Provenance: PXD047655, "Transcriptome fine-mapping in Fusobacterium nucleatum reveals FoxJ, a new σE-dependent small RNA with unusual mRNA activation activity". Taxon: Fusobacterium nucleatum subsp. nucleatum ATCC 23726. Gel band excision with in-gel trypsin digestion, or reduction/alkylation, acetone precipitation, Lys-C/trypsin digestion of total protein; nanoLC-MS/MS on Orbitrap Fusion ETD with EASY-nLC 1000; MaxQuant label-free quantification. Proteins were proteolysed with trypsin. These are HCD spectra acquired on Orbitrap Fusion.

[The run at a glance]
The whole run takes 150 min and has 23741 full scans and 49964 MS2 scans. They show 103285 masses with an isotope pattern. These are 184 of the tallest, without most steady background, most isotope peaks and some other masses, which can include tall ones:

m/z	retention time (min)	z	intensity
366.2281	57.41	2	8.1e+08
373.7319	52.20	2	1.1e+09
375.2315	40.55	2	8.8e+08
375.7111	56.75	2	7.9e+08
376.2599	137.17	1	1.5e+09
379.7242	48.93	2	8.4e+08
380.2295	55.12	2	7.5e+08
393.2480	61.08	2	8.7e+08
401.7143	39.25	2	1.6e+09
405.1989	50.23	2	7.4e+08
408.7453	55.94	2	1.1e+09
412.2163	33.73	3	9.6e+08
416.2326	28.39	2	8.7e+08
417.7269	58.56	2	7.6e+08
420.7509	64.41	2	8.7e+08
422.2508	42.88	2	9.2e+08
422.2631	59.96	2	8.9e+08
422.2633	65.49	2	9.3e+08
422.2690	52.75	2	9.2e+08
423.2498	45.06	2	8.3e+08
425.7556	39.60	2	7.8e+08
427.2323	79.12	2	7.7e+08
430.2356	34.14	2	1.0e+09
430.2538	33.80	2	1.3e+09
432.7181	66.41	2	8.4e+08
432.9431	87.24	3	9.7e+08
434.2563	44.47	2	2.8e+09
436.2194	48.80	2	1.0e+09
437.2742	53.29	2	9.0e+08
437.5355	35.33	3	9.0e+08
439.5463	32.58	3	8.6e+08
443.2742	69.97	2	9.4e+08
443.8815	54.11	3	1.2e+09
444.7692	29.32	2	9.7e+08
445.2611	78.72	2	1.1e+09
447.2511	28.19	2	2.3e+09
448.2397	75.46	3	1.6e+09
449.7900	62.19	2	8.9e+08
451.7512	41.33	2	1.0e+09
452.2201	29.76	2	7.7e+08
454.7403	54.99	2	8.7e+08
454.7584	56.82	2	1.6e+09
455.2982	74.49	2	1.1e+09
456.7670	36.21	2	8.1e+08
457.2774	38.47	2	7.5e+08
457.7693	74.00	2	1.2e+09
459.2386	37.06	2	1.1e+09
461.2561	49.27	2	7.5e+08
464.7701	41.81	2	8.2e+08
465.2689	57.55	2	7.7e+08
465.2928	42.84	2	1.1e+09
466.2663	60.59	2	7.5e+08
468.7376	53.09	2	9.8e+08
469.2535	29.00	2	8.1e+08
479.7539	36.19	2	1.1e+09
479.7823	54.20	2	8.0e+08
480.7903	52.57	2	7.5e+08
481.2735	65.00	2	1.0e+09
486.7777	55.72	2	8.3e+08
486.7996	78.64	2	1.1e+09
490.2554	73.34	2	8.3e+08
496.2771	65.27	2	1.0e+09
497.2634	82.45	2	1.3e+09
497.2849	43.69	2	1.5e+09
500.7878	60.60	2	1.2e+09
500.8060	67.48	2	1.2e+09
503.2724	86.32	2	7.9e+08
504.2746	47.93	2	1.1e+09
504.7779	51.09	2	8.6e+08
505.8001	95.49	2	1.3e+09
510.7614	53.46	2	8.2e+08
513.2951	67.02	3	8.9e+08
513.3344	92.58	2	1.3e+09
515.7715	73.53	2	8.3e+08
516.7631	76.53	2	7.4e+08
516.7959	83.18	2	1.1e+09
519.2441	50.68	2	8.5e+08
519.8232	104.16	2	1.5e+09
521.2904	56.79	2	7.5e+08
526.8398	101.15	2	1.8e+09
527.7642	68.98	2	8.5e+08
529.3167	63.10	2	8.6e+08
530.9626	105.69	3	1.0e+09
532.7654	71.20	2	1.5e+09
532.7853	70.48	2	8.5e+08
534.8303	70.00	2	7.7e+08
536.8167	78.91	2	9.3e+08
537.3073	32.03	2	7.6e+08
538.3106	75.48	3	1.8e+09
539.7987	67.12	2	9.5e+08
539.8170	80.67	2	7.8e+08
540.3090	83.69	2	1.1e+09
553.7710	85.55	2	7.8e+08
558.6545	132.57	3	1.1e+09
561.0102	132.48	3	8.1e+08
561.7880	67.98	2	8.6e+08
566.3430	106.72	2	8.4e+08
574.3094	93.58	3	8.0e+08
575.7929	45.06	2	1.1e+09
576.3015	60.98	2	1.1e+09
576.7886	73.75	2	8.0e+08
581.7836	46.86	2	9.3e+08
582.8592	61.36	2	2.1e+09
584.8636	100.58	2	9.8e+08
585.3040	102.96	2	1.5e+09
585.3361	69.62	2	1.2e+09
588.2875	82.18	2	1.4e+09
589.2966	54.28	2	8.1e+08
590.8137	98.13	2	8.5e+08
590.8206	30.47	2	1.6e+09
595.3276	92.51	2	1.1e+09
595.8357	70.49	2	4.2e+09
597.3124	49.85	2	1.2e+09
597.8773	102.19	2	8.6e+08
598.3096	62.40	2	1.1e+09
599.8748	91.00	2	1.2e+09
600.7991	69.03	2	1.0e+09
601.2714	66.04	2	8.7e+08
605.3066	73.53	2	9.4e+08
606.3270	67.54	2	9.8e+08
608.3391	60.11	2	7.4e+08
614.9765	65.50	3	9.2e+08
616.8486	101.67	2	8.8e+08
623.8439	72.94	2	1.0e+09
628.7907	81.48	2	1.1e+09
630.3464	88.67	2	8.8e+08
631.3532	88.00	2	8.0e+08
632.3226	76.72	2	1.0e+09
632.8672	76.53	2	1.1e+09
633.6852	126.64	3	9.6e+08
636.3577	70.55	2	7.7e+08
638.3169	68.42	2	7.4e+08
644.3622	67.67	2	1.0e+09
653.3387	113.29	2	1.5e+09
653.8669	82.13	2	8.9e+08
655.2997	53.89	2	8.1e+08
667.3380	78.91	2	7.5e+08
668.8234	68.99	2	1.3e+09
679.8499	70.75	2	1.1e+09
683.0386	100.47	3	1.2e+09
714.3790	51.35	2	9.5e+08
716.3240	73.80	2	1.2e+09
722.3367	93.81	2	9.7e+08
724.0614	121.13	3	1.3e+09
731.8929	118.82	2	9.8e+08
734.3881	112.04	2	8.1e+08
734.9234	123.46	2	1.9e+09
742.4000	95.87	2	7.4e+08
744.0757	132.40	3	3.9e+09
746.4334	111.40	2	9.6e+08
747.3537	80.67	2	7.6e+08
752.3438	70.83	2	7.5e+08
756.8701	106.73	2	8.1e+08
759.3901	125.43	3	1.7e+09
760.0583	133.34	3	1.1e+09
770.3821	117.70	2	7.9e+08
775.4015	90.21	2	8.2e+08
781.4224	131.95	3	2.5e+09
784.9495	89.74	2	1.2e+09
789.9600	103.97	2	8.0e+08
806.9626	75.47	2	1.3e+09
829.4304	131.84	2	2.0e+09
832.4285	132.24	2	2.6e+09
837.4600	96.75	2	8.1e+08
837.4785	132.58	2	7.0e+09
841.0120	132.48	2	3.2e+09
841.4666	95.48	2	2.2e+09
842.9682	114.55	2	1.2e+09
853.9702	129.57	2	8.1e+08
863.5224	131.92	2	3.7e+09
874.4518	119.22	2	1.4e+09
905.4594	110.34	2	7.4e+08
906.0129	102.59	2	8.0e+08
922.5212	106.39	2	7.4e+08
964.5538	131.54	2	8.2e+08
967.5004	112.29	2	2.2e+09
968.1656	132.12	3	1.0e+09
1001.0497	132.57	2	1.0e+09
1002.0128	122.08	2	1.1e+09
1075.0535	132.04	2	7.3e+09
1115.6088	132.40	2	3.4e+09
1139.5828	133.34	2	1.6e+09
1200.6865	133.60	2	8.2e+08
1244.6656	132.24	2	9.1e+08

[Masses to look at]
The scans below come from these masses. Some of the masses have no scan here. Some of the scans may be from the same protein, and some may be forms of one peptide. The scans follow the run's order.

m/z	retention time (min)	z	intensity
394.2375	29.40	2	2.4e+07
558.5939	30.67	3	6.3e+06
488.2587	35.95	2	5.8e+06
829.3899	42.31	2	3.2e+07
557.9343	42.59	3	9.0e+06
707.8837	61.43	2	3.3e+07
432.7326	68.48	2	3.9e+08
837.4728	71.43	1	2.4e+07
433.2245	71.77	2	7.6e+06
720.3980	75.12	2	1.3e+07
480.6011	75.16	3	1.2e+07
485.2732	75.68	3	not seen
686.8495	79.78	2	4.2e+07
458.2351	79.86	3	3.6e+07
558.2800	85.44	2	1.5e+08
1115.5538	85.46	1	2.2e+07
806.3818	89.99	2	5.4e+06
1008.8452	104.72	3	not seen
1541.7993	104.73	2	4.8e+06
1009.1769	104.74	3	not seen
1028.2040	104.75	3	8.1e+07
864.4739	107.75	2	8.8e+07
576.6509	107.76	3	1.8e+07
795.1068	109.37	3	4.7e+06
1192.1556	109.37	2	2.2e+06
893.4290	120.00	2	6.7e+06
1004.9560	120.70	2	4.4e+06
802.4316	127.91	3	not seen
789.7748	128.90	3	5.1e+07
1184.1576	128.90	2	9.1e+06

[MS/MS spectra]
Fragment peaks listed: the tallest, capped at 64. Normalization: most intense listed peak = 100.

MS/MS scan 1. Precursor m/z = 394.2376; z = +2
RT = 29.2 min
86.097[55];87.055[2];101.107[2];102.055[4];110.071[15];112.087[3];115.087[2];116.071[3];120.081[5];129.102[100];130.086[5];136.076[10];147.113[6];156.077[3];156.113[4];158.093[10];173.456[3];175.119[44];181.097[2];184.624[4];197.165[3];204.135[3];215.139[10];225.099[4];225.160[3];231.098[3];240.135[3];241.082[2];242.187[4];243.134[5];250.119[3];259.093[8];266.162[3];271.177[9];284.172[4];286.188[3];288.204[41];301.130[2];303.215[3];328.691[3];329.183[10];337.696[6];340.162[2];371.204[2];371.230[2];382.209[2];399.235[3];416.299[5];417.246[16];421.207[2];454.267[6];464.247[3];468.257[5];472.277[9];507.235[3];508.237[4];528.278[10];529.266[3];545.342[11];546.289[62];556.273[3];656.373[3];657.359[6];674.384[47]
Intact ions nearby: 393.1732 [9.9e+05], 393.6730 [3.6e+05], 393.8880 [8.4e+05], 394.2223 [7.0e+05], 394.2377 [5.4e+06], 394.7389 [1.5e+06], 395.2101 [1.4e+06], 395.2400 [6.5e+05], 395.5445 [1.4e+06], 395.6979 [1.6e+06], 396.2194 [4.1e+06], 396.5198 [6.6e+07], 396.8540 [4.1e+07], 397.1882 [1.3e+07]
What each peak is:
* 86.097 = Imm-L/I
* 102.055 = Imm-E
* 112.087 = Imm-R-NH3
* 158.093 = y1-NH3
* 175.119 = y1
* 240.135 = b3-H2O
* 271.177 = y2-NH3
* 288.204 = y2
* 371.230 = b4
* 399.235 = y3-H2O
* 417.246 = y3
Interpretation: SLGLEIR
Confidence: possible, 50%
Other possibilities: TGVIELR (unlikely, 10%)
More than one peptide fits the precursor and some of the fragments.

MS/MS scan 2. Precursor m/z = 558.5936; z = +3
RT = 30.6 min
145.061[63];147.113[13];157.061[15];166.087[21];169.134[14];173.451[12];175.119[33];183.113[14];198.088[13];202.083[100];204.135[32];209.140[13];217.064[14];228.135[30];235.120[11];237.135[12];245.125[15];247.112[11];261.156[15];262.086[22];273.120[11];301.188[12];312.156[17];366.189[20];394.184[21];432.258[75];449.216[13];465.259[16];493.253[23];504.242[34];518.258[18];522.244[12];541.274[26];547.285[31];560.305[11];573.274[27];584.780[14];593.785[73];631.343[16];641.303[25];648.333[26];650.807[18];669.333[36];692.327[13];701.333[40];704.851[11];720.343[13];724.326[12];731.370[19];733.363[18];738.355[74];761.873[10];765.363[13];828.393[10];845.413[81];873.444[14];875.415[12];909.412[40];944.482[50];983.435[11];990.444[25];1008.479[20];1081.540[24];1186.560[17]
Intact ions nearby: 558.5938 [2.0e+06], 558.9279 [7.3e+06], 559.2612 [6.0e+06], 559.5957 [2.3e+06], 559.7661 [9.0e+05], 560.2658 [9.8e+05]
What each peak is:
* 175.119 = y1
* 198.088 = b3-H2O
* 432.258 = y4
* 541.274 = y10-CH4SO 2+
* 547.285 = y5
* 573.274 = y10 2+
* 648.333 = y6
* 731.370 = y7-CH4SO
* 765.363 = b9
* 845.413 = y8-CH4SO
* 909.412 = y8
* 944.482 = y9-CH4SO
* 1008.479 = y9
* 1081.540 = y10-CH4SO
Interpretation: ASGAGGQHVNM[Oxidation]TDSAVR
Confidence: probable, 85%
Other possibilities: n/a
Looks chimeric with: GAVM[Oxidation]NPVDHPHGGGEGK (3+, m/z 558.93): y1 147.113, y2 204.135, b3 228.135, y6 504.242, y7 641.303, y8 738.355, y9 875.415, y10 990.444, y12 1186.560

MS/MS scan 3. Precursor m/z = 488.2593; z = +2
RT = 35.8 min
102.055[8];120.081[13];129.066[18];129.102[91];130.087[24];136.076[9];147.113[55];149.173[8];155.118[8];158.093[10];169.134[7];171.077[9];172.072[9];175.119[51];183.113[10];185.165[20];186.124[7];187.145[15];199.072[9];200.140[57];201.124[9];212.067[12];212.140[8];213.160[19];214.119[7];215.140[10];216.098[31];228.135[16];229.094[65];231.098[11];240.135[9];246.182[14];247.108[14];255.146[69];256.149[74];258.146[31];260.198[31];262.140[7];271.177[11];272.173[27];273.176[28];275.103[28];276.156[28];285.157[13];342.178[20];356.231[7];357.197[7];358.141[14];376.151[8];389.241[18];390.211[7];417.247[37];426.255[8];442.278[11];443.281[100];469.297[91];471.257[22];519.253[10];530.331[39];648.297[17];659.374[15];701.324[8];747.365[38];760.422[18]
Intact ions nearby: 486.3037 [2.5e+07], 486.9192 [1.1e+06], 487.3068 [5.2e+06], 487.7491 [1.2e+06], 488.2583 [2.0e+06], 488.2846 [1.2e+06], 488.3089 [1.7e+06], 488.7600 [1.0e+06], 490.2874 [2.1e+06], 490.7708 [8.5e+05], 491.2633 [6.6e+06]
What each peak is:
* 102.055 = Imm-E
* 129.102 = y1-H2O
* 130.087 = y1-NH3
* 147.113 = y1
* 199.072 = b2-NH3
* 216.098 = b2
* 246.182 = y2
* 417.247 = y4
* 530.331 = y5
* 659.374 = y6
* 760.422 = y7
Interpretation: TNTEIGNVK
Confidence: confident, 99%
Other possibilities: n/a

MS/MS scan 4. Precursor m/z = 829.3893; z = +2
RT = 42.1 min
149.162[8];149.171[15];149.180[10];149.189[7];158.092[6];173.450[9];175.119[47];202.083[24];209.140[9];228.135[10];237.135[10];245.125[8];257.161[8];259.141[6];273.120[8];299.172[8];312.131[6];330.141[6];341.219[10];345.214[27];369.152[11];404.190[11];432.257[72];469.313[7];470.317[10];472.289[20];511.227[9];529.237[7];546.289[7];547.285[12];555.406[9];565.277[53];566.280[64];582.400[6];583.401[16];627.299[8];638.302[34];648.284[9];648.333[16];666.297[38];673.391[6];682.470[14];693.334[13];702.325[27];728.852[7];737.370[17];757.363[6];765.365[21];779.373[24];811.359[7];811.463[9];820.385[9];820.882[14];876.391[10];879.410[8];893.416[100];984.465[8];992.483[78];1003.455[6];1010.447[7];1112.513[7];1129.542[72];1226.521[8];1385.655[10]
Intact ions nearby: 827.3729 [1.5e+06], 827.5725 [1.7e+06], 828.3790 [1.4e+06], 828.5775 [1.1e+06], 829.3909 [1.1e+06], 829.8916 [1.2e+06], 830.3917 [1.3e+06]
Relative to scan 2, the neutral mass is about 15.99 Da lighter. The peaks in common include scan 2's b9, y1, y4, y5 and y6. Moved by the same mass, divided by the ion's charge: that scan's y8 to 893.416, y9 to 992.483, y10 2+ to 565.277.
What each peak is:
* 158.092 = y1-NH3
* 175.119 = y1
* 209.140 = int(HV-CO)
* 237.135 = int(HV)
* 257.161 = y2-NH3
* 273.120 = int(SGAG)
* 432.257 = y4
* 511.227 = b7-H2O
* 529.237 = b7
* 547.285 = y5
* 565.277 = y10 2+
* 638.302 = a8
* 648.284 = b8-H2O
* 648.333 = y6
* 666.297 = b8
* 737.370 = a9
* 765.365 = b9
* 779.373 = y7
* 820.385 = parent-H2O 2+
* 820.882 = parent-NH3 2+
* 876.391 = y8-NH3
* 879.410 = b10
* 893.416 = y8
* 992.483 = y9
* 1010.447 = b11
* 1112.513 = y10-NH3
* 1129.542 = y10
* 1226.521 = b13
Interpretation: ASGAGGQHVNMTDSAVR
Confidence: likely, 75%
Other possibilities: ASGGAGQHVNMTDSAVR (unlikely, 25%)
The peaks leave doubt about the order of one residue pair.

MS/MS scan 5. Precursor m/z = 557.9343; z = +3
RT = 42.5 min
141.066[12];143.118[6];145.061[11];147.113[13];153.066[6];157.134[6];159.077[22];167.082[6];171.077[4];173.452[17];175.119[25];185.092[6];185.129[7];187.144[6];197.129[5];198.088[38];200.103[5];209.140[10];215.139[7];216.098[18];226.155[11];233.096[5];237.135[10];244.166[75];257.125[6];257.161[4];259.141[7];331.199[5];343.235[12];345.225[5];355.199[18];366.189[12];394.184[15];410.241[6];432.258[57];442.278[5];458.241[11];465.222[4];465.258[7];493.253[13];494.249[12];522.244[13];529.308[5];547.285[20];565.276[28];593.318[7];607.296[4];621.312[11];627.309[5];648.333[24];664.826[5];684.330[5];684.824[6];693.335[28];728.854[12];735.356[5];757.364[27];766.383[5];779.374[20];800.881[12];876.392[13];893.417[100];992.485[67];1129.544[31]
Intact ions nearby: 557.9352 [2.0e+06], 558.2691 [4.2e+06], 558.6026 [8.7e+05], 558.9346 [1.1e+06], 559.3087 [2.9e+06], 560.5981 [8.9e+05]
What each peak is: no assignments
Interpretation: unknown

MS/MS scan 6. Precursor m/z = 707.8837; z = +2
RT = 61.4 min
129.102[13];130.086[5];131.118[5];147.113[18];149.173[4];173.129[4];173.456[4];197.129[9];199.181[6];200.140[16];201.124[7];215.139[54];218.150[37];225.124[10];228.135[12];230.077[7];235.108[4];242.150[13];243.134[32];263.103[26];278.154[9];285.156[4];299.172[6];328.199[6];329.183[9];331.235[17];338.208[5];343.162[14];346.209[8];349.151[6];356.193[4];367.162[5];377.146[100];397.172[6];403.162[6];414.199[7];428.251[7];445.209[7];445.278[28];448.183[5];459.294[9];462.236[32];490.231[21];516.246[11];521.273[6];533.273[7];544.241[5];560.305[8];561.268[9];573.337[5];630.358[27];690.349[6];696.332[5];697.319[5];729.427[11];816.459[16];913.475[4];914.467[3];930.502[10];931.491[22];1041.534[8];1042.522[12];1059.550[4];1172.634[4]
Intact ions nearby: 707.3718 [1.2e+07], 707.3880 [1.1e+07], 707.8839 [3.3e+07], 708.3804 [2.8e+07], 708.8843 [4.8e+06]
What each peak is:
* 129.102 = y1-H2O
* 130.086 = y1-NH3
* 147.113 = y1
* 200.140 = y2-H2O
* 201.124 = y2-NH3
* 215.139 = a2
* 218.150 = y2
* 225.124 = b2-H2O
* 243.134 = b2
* 285.156 = int(GNL)
* 328.199 = y3-H2O
* 329.183 = y3-NH3
* 338.208 = b3-H2O
* 346.209 = y3
* 356.193 = int(NLQ)
* 459.294 = y4
* 521.273 = y10-H2O 2+
* 573.337 = y5
* 630.358 = y6
* 729.427 = y7
* 816.459 = y8
* 913.475 = y9-H2O
* 914.467 = y9-NH3
* 931.491 = y9
* 1041.534 = y10-H2O
* 1042.522 = y10-NH3
* 1059.550 = y10
* 1172.634 = y11
Interpretation: EIIQN[Deamidated]SVGNLQAK
Confidence: confident, 98%
Other possibilities: n/a

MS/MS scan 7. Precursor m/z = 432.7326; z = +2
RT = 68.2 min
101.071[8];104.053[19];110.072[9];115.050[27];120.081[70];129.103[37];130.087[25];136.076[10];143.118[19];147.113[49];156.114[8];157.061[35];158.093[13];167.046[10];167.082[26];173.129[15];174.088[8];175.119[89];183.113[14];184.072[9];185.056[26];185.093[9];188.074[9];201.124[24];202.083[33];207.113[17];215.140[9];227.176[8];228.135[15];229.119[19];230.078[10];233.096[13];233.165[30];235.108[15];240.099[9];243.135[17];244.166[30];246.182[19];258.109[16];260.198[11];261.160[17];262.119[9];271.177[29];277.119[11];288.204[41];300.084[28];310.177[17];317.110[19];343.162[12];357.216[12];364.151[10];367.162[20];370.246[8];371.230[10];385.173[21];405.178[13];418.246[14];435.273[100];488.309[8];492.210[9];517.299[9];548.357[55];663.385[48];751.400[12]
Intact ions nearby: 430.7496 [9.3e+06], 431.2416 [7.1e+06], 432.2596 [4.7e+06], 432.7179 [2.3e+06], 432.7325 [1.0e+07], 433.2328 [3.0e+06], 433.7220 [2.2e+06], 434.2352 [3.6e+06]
What each peak is:
* 120.081 = Imm-F
* 158.093 = y1-NH3
* 174.088 = a2
* 175.119 = y1
* 184.072 = b2-H2O
* 185.056 = b2-NH3
* 201.124 = int(DL-CO)
* 202.083 = b2
* 229.119 = int(DL)
* 230.078 = int(ND)
* 233.165 = int(LF-CO)
* 261.160 = int(LF)
* 271.177 = y2-NH3
* 288.204 = y2
* 300.084 = b3-NH3
* 317.110 = b3
* 343.162 = int(NDL)
* 418.246 = y3-NH3
* 435.273 = y3
* 548.357 = y4
* 663.385 = y5
Interpretation: SNDLFLR
Confidence: confident, 99%
Other possibilities: n/a

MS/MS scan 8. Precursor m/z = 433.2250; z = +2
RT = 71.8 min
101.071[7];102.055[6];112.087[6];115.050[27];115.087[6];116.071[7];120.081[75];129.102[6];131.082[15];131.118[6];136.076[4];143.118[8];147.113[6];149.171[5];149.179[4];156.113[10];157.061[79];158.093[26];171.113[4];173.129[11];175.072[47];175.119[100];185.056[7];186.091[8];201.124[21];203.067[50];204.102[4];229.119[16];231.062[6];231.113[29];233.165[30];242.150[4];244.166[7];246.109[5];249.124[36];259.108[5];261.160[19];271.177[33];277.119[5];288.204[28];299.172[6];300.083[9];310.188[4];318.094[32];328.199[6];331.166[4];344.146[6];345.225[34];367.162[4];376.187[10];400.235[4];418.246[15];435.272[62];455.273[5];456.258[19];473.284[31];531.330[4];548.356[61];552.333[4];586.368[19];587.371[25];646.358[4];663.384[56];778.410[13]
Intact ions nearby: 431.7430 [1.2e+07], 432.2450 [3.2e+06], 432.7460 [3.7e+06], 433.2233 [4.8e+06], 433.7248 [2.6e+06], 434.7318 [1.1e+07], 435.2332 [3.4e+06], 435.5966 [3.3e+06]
What each peak is:
* 112.087 = Imm-R-NH3
* 120.081 = Imm-F
* 158.093 = y1-NH3
* 175.072 = a2
* 175.119 = y1
* 185.056 = b2-H2O
* 201.124 = int(DL-CO)
* 203.067 = b2
* 229.119 = int(DL)
* 231.062 = int(DD)
* 233.165 = int(LF-CO)
* 261.160 = int(LF)
* 271.177 = y2-NH3
* 288.204 = y2
* 300.083 = b3-H2O
* 318.094 = b3
* 344.146 = int(DDL)
* 376.187 = int(DLF)
* 418.246 = y3-NH3
* 435.272 = y3
* 531.330 = y4-NH3
* 548.356 = y4
* 646.358 = y5-NH3
* 663.384 = y5
* 778.410 = y6
Interpretation: SDDLFLR
Confidence: confident, 99%
Other possibilities: n/a

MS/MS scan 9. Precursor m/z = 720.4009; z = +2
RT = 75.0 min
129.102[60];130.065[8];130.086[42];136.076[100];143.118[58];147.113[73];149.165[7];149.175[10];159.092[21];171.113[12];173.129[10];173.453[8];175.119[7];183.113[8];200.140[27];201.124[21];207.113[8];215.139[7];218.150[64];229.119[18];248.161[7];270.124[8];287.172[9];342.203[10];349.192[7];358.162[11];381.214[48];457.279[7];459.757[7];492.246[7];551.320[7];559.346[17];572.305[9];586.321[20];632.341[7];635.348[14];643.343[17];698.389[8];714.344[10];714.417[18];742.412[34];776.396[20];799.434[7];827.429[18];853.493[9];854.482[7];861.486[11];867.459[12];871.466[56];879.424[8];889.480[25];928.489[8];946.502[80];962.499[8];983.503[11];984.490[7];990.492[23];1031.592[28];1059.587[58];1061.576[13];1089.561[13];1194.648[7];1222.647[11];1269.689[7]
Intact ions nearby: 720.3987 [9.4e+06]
What each peak is:
* 129.102 = y1-H2O
* 130.086 = y1-NH3
* 136.076 = Imm-Y
* 143.118 = a2
* 147.113 = y1
* 171.113 = b2
* 200.140 = y2-H2O
* 201.124 = y2-NH3
* 218.150 = y2
* 381.214 = y3
* 551.320 = y5
* 572.305 = b6
* 635.348 = y12 2+
* 698.389 = y6
* 714.417 = a8
* 742.412 = b8
* 861.486 = a9
* 871.466 = b9-H2O
* 889.480 = b9
* 928.489 = b10-H2O
* 946.502 = b10
* 1031.592 = a11
* 1059.587 = b11
* 1194.648 = a12
* 1222.647 = b12
* 1269.689 = y12
Interpretation: GISGKEGIFGIYAK
Confidence: confident, 99%
Other possibilities: n/a

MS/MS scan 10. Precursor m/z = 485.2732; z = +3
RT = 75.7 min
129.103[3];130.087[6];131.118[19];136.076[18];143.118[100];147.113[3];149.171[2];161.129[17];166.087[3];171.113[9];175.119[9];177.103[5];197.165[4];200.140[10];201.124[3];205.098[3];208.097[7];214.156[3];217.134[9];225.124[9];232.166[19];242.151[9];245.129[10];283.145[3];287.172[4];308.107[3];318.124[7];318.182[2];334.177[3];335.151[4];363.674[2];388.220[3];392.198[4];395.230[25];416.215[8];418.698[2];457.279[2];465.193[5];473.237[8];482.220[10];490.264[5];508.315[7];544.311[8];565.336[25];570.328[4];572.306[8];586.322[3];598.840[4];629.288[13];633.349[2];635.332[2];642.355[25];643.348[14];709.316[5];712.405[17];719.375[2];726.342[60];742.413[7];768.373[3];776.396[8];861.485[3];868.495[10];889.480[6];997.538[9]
What each peak is: no assignments
Interpretation: unassigned

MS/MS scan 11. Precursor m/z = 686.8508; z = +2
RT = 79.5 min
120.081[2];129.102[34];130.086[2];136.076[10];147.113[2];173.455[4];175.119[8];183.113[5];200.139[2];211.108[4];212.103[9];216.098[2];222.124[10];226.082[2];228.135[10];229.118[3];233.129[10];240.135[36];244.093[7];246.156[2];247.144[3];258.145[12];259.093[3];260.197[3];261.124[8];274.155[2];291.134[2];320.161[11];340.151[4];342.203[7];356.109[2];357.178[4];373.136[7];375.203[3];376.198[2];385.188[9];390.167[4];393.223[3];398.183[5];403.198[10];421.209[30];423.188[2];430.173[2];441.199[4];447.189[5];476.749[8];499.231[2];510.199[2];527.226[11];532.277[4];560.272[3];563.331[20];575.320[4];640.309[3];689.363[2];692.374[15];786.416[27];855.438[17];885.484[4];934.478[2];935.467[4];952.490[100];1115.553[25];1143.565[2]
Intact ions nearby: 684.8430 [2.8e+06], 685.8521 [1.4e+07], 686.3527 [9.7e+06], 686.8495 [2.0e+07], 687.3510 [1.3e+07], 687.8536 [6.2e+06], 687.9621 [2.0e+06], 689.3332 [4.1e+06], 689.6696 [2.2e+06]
What each peak is:
* 120.081 = Imm-F
* 136.076 = Imm-Y
* 175.119 = y1
* 233.129 = int(YP-CO)
* 240.135 = b2-H2O
* 246.156 = y2
* 258.145 = b2
* 261.124 = int(YP)
* 376.198 = y3-NH3
* 390.167 = int(PYE)
* 393.223 = y3
* 403.198 = b3-H2O
* 421.209 = b3
* 447.189 = int(PYEG)
* 476.749 = y8 2+
* 560.272 = int(PYEGI)
* 563.331 = y5
* 692.374 = y6
* 855.438 = y7
* 934.478 = y8-H2O
* 935.467 = y8-NH3
* 952.490 = y8
* 1115.553 = y9
Interpretation: EKYPYEGIFAR
Confidence: confident, 99%
Other possibilities: n/a
Looks chimeric with: INEEVPNWELK (2+, m/z 685.85): y1 147.113, b2 228.135, y2 260.197, b3 357.178, y4 575.320, y5 689.363, y6 786.416, y7 885.484, y9 1143.565

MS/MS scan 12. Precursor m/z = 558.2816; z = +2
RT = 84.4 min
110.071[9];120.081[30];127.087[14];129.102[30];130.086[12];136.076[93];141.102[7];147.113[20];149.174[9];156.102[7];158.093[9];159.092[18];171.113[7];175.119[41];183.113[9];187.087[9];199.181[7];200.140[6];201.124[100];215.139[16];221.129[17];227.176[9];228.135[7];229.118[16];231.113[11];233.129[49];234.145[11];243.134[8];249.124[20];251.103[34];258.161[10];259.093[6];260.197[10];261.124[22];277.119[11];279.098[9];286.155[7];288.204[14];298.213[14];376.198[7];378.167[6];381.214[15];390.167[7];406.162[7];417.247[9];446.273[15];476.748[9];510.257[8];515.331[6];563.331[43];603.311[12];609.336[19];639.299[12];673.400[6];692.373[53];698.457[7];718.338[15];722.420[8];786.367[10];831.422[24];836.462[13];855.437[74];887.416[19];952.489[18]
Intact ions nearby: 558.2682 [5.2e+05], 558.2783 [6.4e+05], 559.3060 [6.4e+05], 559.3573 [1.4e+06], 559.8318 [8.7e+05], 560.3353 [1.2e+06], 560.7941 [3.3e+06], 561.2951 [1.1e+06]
Relative to scan 11, this peptide measures about 257.14 Da lighter. Shared peaks include scan 11's y1, y5, y6, y7, y8 and y8 2+.
What each peak is:
* 120.081 = Imm-F
* 136.076 = Imm-Y
* 158.093 = y1-NH3
* 175.119 = y1
* 233.129 = a2
* 261.124 = b2
* 376.198 = y3-NH3
* 390.167 = int(PYE)
* 476.748 = y8 2+
* 563.331 = y5
* 692.373 = y6
* 855.437 = y7
* 952.489 = y8
Interpretation: YPYEGIFAR
Confidence: confident, 99%
Other possibilities: n/a

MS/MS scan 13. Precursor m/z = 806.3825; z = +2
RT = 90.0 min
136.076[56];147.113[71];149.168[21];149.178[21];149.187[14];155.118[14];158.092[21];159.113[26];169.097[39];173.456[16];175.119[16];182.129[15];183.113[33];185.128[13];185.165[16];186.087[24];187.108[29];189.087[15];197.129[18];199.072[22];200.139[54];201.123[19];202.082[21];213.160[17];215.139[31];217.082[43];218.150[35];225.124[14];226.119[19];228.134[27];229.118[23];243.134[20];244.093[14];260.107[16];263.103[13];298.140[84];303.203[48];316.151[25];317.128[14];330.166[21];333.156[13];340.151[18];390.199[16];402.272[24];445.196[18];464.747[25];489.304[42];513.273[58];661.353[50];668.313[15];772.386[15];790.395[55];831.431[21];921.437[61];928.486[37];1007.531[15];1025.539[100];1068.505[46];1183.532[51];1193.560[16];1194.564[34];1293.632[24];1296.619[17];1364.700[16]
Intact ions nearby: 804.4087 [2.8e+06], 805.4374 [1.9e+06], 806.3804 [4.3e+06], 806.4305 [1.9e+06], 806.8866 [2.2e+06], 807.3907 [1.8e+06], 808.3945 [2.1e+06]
What each peak is:
* 147.113 = y1
* 159.113 = a2
* 169.097 = b2-H2O
* 187.108 = b2
* 298.140 = b3-H2O
* 303.203 = y3
* 316.151 = b3
* 330.166 = int(SEL)
* 402.272 = y4
* 445.196 = int(SELD)
* 489.304 = y5
* 661.353 = y7
* 772.386 = y8-H2O
* 790.395 = y8
* 921.437 = y9
* 1068.505 = y10
* 1183.532 = y11
* 1296.619 = y12
Interpretation: VSELDFMEGDSVGVK
Confidence: confident, 99%
Other possibilities: n/a

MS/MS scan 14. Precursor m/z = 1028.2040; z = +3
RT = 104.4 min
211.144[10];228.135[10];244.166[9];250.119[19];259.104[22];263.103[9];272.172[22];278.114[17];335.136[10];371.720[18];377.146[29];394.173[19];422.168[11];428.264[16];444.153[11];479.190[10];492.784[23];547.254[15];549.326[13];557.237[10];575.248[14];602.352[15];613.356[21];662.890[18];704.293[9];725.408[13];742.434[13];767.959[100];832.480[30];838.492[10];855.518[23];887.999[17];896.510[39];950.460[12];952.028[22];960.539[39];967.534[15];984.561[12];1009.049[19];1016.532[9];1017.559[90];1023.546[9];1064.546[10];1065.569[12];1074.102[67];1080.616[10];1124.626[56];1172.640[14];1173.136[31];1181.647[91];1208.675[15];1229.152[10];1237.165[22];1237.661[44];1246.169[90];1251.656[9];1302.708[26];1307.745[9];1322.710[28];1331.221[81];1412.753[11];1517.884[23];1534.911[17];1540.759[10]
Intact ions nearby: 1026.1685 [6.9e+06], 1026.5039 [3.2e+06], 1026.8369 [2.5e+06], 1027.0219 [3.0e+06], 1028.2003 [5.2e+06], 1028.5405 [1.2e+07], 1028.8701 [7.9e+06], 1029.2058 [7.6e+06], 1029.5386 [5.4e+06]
What each peak is:
* 211.144 = int(PI)
* 228.135 = int(LN)
* 250.119 = int(NY-CO)
* 259.104 = b3
* 272.172 = y2
* 278.114 = int(NY)
* 335.136 = int(NYG)
* 371.720 = y7 2+
* 394.173 = a4
* 422.168 = b4
* 428.264 = y8 2+
* 479.190 = b5
* 492.784 = y9 2+
* 549.326 = y10 2+
* 575.248 = b6-NH3
* 613.356 = y11 2+
* 662.890 = y12 2+
* 704.293 = b7-NH3
* 725.408 = y7-NH3
* 742.434 = y7
* 767.959 = y14 2+
* 832.480 = y15 2+
* 838.492 = y8-NH3
* 855.518 = y8
* 887.999 = y16-NH3 2+
* 896.510 = y16 2+
* 952.028 = y17-NH3 2+
* 960.539 = y17 2+
* 967.534 = y9-NH3
* 984.561 = y9
* 1009.049 = y18-NH3 2+
* 1017.559 = y18 2+
* 1074.102 = y19 2+
* 1080.616 = y10-NH3
* 1124.626 = y20 2+
* 1172.640 = y21-H2O 2+
* 1173.136 = y21-NH3 2+
* 1181.647 = y21 2+
* 1208.675 = y11-NH3
* 1237.165 = y22-H2O 2+
* 1237.661 = y22-NH3 2+
* 1246.169 = y22 2+
* 1302.708 = y23 2+
* 1307.745 = y12-NH3
* 1322.710 = y24-NH3 2+
* 1331.221 = y24 2+
* 1412.753 = y25 2+
* 1517.884 = y14-NH3
* 1534.911 = y14
Interpretation: GSNYGLENTLNQQEPIVQIELGASVRPR
Confidence: confident, 99%
Other possibilities: n/a

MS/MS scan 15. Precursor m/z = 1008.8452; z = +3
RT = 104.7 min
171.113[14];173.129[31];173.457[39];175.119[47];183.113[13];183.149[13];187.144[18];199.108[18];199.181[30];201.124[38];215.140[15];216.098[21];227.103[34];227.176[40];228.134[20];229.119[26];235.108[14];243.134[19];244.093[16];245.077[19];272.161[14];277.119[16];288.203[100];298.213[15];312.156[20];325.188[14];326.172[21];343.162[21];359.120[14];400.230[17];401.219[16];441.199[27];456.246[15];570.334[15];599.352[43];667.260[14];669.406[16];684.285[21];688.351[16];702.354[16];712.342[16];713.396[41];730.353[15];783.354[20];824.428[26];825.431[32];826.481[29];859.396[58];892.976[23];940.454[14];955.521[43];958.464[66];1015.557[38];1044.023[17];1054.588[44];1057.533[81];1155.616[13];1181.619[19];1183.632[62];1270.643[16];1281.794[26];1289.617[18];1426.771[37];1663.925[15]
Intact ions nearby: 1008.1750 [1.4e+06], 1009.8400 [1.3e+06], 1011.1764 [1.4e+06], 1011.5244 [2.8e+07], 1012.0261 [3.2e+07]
What each peak is:
* 175.119 = y1
* 288.203 = y2
* 312.156 = int(PVD)
* 325.188 = int(INP)
* 326.172 = int(VPE)
* 343.162 = int(ENV)
* 359.120 = int(DEN)
* 441.199 = int(PEVD)
* 456.246 = int(VEIN)
* 599.352 = y5
* 684.285 = int(PEVDEN)
* 702.354 = a7
* 712.342 = b7-H2O
* 713.396 = y6
* 730.353 = b7
* 826.481 = y7
* 859.396 = b8
* 940.454 = b9-H2O
* 955.521 = y8
* 958.464 = b9
* 1054.588 = y9
* 1057.533 = b10
* 1183.632 = y10
Interpretation: HTSFASVEVVPEVDENVEVEINPVDIR selected as M+2
Confidence: probable, 90%
Other possibilities: n/a

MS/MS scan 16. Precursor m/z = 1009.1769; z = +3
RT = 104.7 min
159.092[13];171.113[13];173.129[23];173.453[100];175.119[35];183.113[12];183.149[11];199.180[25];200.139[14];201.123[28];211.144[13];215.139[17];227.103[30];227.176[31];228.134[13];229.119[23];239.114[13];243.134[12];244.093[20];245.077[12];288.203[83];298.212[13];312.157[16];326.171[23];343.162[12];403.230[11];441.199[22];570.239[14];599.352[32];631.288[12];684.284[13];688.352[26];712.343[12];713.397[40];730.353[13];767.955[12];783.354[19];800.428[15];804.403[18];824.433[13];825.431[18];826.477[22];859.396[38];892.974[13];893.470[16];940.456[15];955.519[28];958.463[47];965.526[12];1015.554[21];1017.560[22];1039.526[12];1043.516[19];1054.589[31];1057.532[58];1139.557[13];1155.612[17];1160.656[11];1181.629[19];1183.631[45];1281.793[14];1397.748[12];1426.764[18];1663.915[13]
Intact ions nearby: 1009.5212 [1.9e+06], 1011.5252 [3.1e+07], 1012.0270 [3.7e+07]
What each peak is:
* 175.119 = y1
* 239.114 = b2
* 288.203 = y2
* 312.157 = int(PVD)
* 326.171 = int(VPE)
* 343.162 = int(ENV)
* 403.230 = y3
* 441.199 = int(PEVD)
* 570.239 = int(PEVDE)
* 599.352 = y5
* 631.288 = b6
* 684.284 = int(PEVDEN)
* 712.343 = b7-H2O
* 713.397 = y6
* 730.353 = b7
* 826.477 = y7
* 859.396 = b8
* 940.456 = b9-H2O
* 955.519 = y8
* 958.463 = b9
* 1039.526 = b10-H2O
* 1054.589 = y9
* 1057.532 = b10
* 1183.631 = y10
Interpretation: HTSFASVEVVPEVDENVEVEINPVDIR selected as M+3
Confidence: probable, 90%
Other possibilities: HTSFASVEVVPEVDEN[Deamidated]VEVEINPVDIR selected as M+2 (unlikely, 5%)
Either deamidation, or the instrument picked a heavier isotope.

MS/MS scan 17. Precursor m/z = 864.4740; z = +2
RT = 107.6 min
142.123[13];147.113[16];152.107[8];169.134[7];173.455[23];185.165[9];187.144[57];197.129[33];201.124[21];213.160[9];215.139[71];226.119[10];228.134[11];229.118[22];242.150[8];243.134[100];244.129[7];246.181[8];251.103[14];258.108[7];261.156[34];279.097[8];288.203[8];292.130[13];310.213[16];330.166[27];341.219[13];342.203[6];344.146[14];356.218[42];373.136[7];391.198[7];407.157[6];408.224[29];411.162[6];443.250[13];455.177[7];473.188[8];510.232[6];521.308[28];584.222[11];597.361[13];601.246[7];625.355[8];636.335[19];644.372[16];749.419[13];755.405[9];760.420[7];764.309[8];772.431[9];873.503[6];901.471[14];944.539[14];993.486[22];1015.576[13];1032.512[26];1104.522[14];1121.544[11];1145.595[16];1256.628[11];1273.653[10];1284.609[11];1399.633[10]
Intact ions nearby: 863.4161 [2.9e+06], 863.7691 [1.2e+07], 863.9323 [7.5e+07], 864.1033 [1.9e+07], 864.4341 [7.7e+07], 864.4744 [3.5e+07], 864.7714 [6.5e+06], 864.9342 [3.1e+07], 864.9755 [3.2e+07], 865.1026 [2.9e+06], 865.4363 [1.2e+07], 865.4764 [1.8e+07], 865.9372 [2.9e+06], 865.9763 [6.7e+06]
What each peak is:
* 147.113 = y1
* 215.139 = a2
* 243.134 = b2
* 246.181 = y2
* 341.219 = int(LVQ)
* 342.203 = int(ELV)
* 356.218 = b3
* 644.372 = y6
* 755.405 = y7-NH3
* 772.431 = y7
* 901.471 = y8
* 1032.512 = y9
* 1145.595 = y10
* 1256.628 = y11-NH3
* 1273.653 = y11
Interpretation: LELVQLMEQGNQVVK
Confidence: confident, 99%
Other possibilities: n/a
Looks chimeric with: LTLDYQEDLDLFNK (2+, m/z 863.93): y2 261.156, y3 408.224, b4 443.250, y4 521.308, y5 636.335, y6 749.419, y8 993.486, y9 1121.544, y10 1284.609, y11 1399.633

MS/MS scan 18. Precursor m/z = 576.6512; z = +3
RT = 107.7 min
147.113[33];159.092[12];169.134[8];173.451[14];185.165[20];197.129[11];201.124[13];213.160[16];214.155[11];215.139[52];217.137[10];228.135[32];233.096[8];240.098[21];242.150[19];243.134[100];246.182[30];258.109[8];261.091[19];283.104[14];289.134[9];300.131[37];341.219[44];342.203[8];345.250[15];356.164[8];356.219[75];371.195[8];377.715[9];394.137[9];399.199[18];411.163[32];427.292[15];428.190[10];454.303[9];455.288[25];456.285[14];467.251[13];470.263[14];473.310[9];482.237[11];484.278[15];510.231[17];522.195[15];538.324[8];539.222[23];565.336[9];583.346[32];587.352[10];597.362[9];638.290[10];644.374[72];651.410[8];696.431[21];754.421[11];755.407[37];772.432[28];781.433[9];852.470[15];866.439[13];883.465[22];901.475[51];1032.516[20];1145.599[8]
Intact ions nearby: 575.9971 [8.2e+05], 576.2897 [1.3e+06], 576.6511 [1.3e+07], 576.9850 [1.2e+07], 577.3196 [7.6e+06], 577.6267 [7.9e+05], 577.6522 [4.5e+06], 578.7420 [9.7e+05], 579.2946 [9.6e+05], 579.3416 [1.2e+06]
Same neutral mass as scan 17, in a different charge state and at about the same time. Shared peaks include that scan's b3, y1, y2, y6, y7, y8, y9 and y10.
What each peak is:
* 147.113 = y1
* 185.165 = int(LV-CO)
* 213.160 = int(LV)
* 214.155 = int(QL-CO)
* 215.139 = a2
* 228.135 = int(VQ)
* 233.096 = int(ME-CO)
* 240.098 = int(EQ-H2O)
* 242.150 = int(QL)
* 243.134 = b2
* 246.182 = y2
* 258.109 = int(EQ)
* 261.091 = int(ME)
* 300.131 = int(QGN)
* 341.219 = int(LVQ)
* 342.203 = int(ELV)
* 345.250 = y3
* 356.219 = b3
* 399.199 = int(GNQV)
* 427.292 = a4
* 428.190 = int(QGNQ)
* 454.303 = int(LVQL)
* 455.288 = b4
* 456.285 = y4-NH3
* 470.263 = int(ELVQ)
* 473.310 = y4
* 565.336 = b5-H2O
* 583.346 = b5
* 587.352 = y5
* 644.374 = y6
* 696.431 = b6
* 755.407 = y7-NH3
* 772.432 = y7
* 883.465 = y8-H2O
* 901.475 = y8
* 1032.516 = y9
* 1145.599 = y10
Interpretation: LELVQLMEQGNQVVK
Confidence: confident, 99%
Other possibilities: n/a

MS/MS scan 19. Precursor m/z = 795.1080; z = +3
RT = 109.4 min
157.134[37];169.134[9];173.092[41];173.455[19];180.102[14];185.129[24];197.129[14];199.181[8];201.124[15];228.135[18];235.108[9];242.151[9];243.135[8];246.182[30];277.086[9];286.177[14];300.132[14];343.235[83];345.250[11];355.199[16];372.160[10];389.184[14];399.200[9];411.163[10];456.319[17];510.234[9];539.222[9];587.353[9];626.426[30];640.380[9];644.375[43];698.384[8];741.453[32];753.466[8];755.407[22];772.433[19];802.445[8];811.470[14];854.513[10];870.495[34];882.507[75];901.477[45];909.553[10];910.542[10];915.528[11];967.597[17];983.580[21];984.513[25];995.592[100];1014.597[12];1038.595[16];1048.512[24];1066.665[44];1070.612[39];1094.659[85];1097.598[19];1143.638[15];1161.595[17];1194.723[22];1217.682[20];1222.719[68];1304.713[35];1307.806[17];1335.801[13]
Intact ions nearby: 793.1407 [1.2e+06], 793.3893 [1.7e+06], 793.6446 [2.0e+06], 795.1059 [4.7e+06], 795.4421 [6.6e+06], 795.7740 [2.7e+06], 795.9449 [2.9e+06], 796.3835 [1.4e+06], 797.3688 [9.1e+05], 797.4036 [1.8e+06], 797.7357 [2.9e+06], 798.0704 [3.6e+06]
Relative to scan 17, the neutral mass is about 655.37 Da heavier. Recurring here: that scan's y2, y6, y7 and y8.
What each peak is:
* 157.134 = a2
* 185.129 = b2
* 228.135 = int(VQ)
* 242.151 = int(QL)
* 243.135 = int(LE)
* 246.182 = y2
* 277.086 = int(M[Oxidation]E)
* 286.177 = a3
* 300.132 = int(QGN)
* 345.250 = y3
* 389.184 = int(QLM[Oxidation])
* 399.200 = int(GNQV)
* 587.353 = y5
* 640.380 = b6
* 644.375 = y6
* 753.466 = b7
* 755.407 = y7-NH3
* 772.433 = y7
* 854.513 = a8
* 882.507 = b8
* 901.477 = y8
* 967.597 = a9
* 984.513 = y9-CH4SO
* 995.592 = b9
* 1048.512 = y9
* 1066.665 = a10
* 1094.659 = b10
* 1097.598 = y10-CH4SO
* 1161.595 = y10
* 1194.723 = a11
* 1222.719 = b11
* 1307.806 = a12
* 1335.801 = b12
Interpretation: ALEGLRLELVQLM[Oxidation]EQGNQVVK
Confidence: confident, 99%
Other possibilities: n/a

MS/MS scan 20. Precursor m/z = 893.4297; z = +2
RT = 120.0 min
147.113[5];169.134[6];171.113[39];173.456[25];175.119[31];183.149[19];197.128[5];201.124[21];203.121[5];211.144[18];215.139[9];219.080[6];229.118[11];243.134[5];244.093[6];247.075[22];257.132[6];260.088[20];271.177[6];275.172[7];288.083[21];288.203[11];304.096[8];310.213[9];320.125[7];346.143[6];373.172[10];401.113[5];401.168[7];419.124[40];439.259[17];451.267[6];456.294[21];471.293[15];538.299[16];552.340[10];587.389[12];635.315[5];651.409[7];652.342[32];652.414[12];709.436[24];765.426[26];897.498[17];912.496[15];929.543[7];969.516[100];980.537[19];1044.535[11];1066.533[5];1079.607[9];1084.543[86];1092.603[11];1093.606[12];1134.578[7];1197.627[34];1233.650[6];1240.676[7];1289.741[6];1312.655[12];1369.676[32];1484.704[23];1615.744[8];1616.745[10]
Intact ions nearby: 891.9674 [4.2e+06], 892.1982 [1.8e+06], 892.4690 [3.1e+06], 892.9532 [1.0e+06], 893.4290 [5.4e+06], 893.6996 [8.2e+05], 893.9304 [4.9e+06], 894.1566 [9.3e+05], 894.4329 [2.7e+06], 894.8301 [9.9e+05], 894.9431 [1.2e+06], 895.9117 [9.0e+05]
What each peak is:
* 171.113 = b2
* 175.119 = y1
* 201.124 = int(DI-CO)
* 219.080 = int(MD-CO)
* 229.118 = int(DI)
* 247.075 = int(MD)
* 271.177 = y2-NH3
* 288.083 = int(DGD)
* 288.203 = y2
* 304.096 = int(MDG)
* 320.125 = int(DGF)
* 346.143 = int(VMD)
* 401.168 = int(DGDI)
* 419.124 = int(MDGD)
* 451.267 = y3
* 538.299 = y4
* 635.315 = y5-NH3
* 652.342 = y5
* 765.426 = y6
* 912.496 = y7
* 969.516 = y8
* 1066.533 = y9-H2O
* 1084.543 = y9
* 1197.627 = y10
* 1312.655 = y11
* 1369.676 = y12
* 1484.704 = y13
* 1615.744 = y14
* 1616.745 = y14 iso1
Interpretation: AVMDGDIDGFINSYLR
Confidence: confident, 99%
Other possibilities: n/a

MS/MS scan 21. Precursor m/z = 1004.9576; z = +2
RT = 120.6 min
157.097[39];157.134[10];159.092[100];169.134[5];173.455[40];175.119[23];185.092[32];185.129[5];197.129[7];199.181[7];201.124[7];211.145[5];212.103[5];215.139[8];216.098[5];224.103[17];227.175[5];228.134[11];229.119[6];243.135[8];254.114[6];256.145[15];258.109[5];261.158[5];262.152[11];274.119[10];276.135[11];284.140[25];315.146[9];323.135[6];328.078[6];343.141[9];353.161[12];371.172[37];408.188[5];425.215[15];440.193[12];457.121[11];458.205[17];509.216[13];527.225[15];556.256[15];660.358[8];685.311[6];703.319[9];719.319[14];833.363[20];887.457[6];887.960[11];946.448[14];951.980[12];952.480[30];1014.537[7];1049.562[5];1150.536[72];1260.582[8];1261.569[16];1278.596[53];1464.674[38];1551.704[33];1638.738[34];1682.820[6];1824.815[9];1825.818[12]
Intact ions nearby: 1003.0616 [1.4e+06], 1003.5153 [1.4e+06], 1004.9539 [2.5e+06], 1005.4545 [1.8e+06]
What each peak is:
* 157.097 = a2
* 159.092 = Imm-W
* 175.119 = y1
* 185.092 = b2
* 228.134 = int(LN)
* 256.145 = int(PW-CO)
* 262.152 = y2
* 274.119 = int(WS)
* 276.135 = int(QF)
* 284.140 = int(PW)
* 315.146 = int(WQ)
* 353.161 = b3-H2O
* 371.172 = b3
* 408.188 = y3-NH3
* 425.215 = y3
* 440.193 = b4-H2O
* 458.205 = b4
* 527.225 = b5-H2O
* 556.256 = y4
* 719.319 = y5
* 833.363 = y6
* 946.448 = y7
* 1150.536 = y9
* 1260.582 = y10-H2O
* 1261.569 = y10-NH3
* 1278.596 = y10
* 1464.674 = y11
* 1551.704 = y12
* 1638.738 = y13
* 1824.815 = y14
* 1825.818 = y14 iso1
Interpretation: SPWSSWQFGLNYMYSR
Confidence: confident, 99%
Other possibilities: n/a

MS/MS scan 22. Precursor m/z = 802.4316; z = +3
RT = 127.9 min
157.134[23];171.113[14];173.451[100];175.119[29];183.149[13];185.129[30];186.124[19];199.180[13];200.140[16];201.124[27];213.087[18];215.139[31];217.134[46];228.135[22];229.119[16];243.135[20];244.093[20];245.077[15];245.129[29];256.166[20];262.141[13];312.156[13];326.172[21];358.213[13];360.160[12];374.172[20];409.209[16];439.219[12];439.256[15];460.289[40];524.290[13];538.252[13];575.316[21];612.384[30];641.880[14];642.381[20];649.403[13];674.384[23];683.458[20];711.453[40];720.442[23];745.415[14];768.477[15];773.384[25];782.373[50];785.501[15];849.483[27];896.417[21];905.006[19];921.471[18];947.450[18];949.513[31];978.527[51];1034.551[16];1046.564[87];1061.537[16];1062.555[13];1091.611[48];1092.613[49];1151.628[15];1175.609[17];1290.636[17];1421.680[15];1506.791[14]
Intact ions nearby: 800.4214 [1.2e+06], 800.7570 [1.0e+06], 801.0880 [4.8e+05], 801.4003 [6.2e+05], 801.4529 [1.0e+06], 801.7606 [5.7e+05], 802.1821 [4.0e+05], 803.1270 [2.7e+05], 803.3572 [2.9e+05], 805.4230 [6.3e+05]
What each peak is: no assignments
Interpretation: unassigned

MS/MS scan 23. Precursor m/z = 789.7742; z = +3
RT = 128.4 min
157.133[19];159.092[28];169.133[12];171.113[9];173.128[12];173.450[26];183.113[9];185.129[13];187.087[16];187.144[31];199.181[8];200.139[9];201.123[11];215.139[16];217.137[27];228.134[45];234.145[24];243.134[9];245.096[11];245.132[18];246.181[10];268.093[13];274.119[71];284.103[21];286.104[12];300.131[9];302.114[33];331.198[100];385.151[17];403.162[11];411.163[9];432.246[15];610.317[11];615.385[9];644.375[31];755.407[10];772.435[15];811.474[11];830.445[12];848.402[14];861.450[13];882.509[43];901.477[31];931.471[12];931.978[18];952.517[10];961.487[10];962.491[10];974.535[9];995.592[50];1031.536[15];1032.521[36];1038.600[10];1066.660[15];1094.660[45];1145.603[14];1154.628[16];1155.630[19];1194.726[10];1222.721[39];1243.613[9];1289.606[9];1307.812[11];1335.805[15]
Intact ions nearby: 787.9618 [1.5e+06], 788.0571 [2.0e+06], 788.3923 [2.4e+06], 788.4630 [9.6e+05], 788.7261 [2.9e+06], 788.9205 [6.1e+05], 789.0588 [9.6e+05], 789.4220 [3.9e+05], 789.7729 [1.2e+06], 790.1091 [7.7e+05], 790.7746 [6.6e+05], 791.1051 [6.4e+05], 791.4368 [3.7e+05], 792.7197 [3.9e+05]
Compared with scan 19, the neutral mass is about 16.00 Da lighter. The peaks in common include scan 19's b9, b10, b11, b12, y2, y6, y7 and y8. Shifted by that mass: scan 19's y9 to 1032.521, y10 to 1145.603.
What each peak is:
* 157.133 = a2
* 173.128 = y3 2+
* 185.129 = b2
* 246.181 = y2
* 300.131 = int(QGN)
* 644.375 = y6
* 755.407 = y7-NH3
* 772.435 = y7
* 882.509 = b8
* 901.477 = y8
* 995.592 = b9
* 1032.521 = y9
* 1066.660 = a10
* 1094.660 = b10
* 1145.603 = y10
* 1194.726 = a11
* 1222.721 = b11
* 1307.812 = a12
* 1335.805 = b12
Interpretation: ALEGLRLELVQLMEQGNQVVK
Confidence: confident, 99%
Other possibilities: n/a

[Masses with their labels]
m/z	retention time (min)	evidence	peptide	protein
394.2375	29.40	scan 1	SLGLEIR (uncertain)	-
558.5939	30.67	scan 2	ASGAGGQHVNM[Oxidation]TDSAVR	prfB
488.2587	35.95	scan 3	TNTEIGNVK	prfB
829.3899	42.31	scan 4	ASGAGGQHVNMTDSAVR (uncertain)	prfB, if the peptide is right
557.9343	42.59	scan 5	unassigned	-
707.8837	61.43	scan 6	EIIQN[Deamidated]SVGNLQAK	Autotransporter beta-domain protein (D5RDJ8)
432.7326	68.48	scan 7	SNDLFLR	Autotransporter beta-domain protein (D5RDJ8)
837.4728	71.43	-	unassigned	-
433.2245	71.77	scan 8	SDDLFLR	Autotransporter beta-domain protein (D5RDJ8) (or a close relative)
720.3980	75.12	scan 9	GISGKEGIFGIYAK	a variant or close relative of Autotransporter beta-domain protein (D5RDJ8)
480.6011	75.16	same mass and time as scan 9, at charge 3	GISGKEGIFGIYAK	a variant or close relative of Autotransporter beta-domain protein (D5RDJ8)
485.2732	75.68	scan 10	unassigned	-
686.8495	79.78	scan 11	EKYPYEGIFAR	Autotransporter beta-domain protein (D5RDJ8)
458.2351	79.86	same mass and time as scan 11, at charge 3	EKYPYEGIFAR	Autotransporter beta-domain protein (D5RDJ8)
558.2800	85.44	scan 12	YPYEGIFAR	Autotransporter beta-domain protein (D5RDJ8)
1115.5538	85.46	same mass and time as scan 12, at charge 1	YPYEGIFAR	Autotransporter beta-domain protein (D5RDJ8)
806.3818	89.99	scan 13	VSELDFMEGDSVGVK	prfB
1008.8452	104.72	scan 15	HTSFASVEVVPEVDENVEVEINPVDIR selected as M+2	prfB
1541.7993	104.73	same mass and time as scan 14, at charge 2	GSNYGLENTLNQQEPIVQIELGASVRPR	Autotransporter beta-domain protein (D5RDJ8)
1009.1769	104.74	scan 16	HTSFASVEVVPEVDENVEVEINPVDIR selected as M+3	prfB
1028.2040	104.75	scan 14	GSNYGLENTLNQQEPIVQIELGASVRPR	Autotransporter beta-domain protein (D5RDJ8)
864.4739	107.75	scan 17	LELVQLMEQGNQVVK	Autotransporter beta-domain protein (D5RDJ8)
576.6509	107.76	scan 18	LELVQLMEQGNQVVK	Autotransporter beta-domain protein (D5RDJ8)
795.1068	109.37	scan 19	ALEGLRLELVQLM[Oxidation]EQGNQVVK	Autotransporter beta-domain protein (D5RDJ8)
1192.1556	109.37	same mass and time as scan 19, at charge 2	ALEGLRLELVQLM[Oxidation]EQGNQVVK	Autotransporter beta-domain protein (D5RDJ8)
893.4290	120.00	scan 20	AVMDGDIDGFINSYLR	prfB
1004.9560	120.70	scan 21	SPWSSWQFGLNYMYSR	Autotransporter beta-domain protein (D5RDJ8)
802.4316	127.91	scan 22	unassigned	-
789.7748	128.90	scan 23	ALEGLRLELVQLMEQGNQVVK	Autotransporter beta-domain protein (D5RDJ8)
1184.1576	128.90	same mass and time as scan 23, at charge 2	ALEGLRLELVQLMEQGNQVVK	Autotransporter beta-domain protein (D5RDJ8)

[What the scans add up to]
- Scans 2, 3, 13, 15, 16 and 20: 5 peptides of Peptide chain release factor 2 (prfB, A0ABN5J3X0). These scans cover residues 145-159, 196-222, 228-244 and 321-345 of its 350 residues. Scan 4 may belong here too.
- Scans 6, 7, 8, 9, 11, 12, 14, 17, 18, 19, 21 and 23: 10 peptides of Autotransporter beta-domain protein (HMPREF0397_1283, D5RDJ8) or of its close relatives.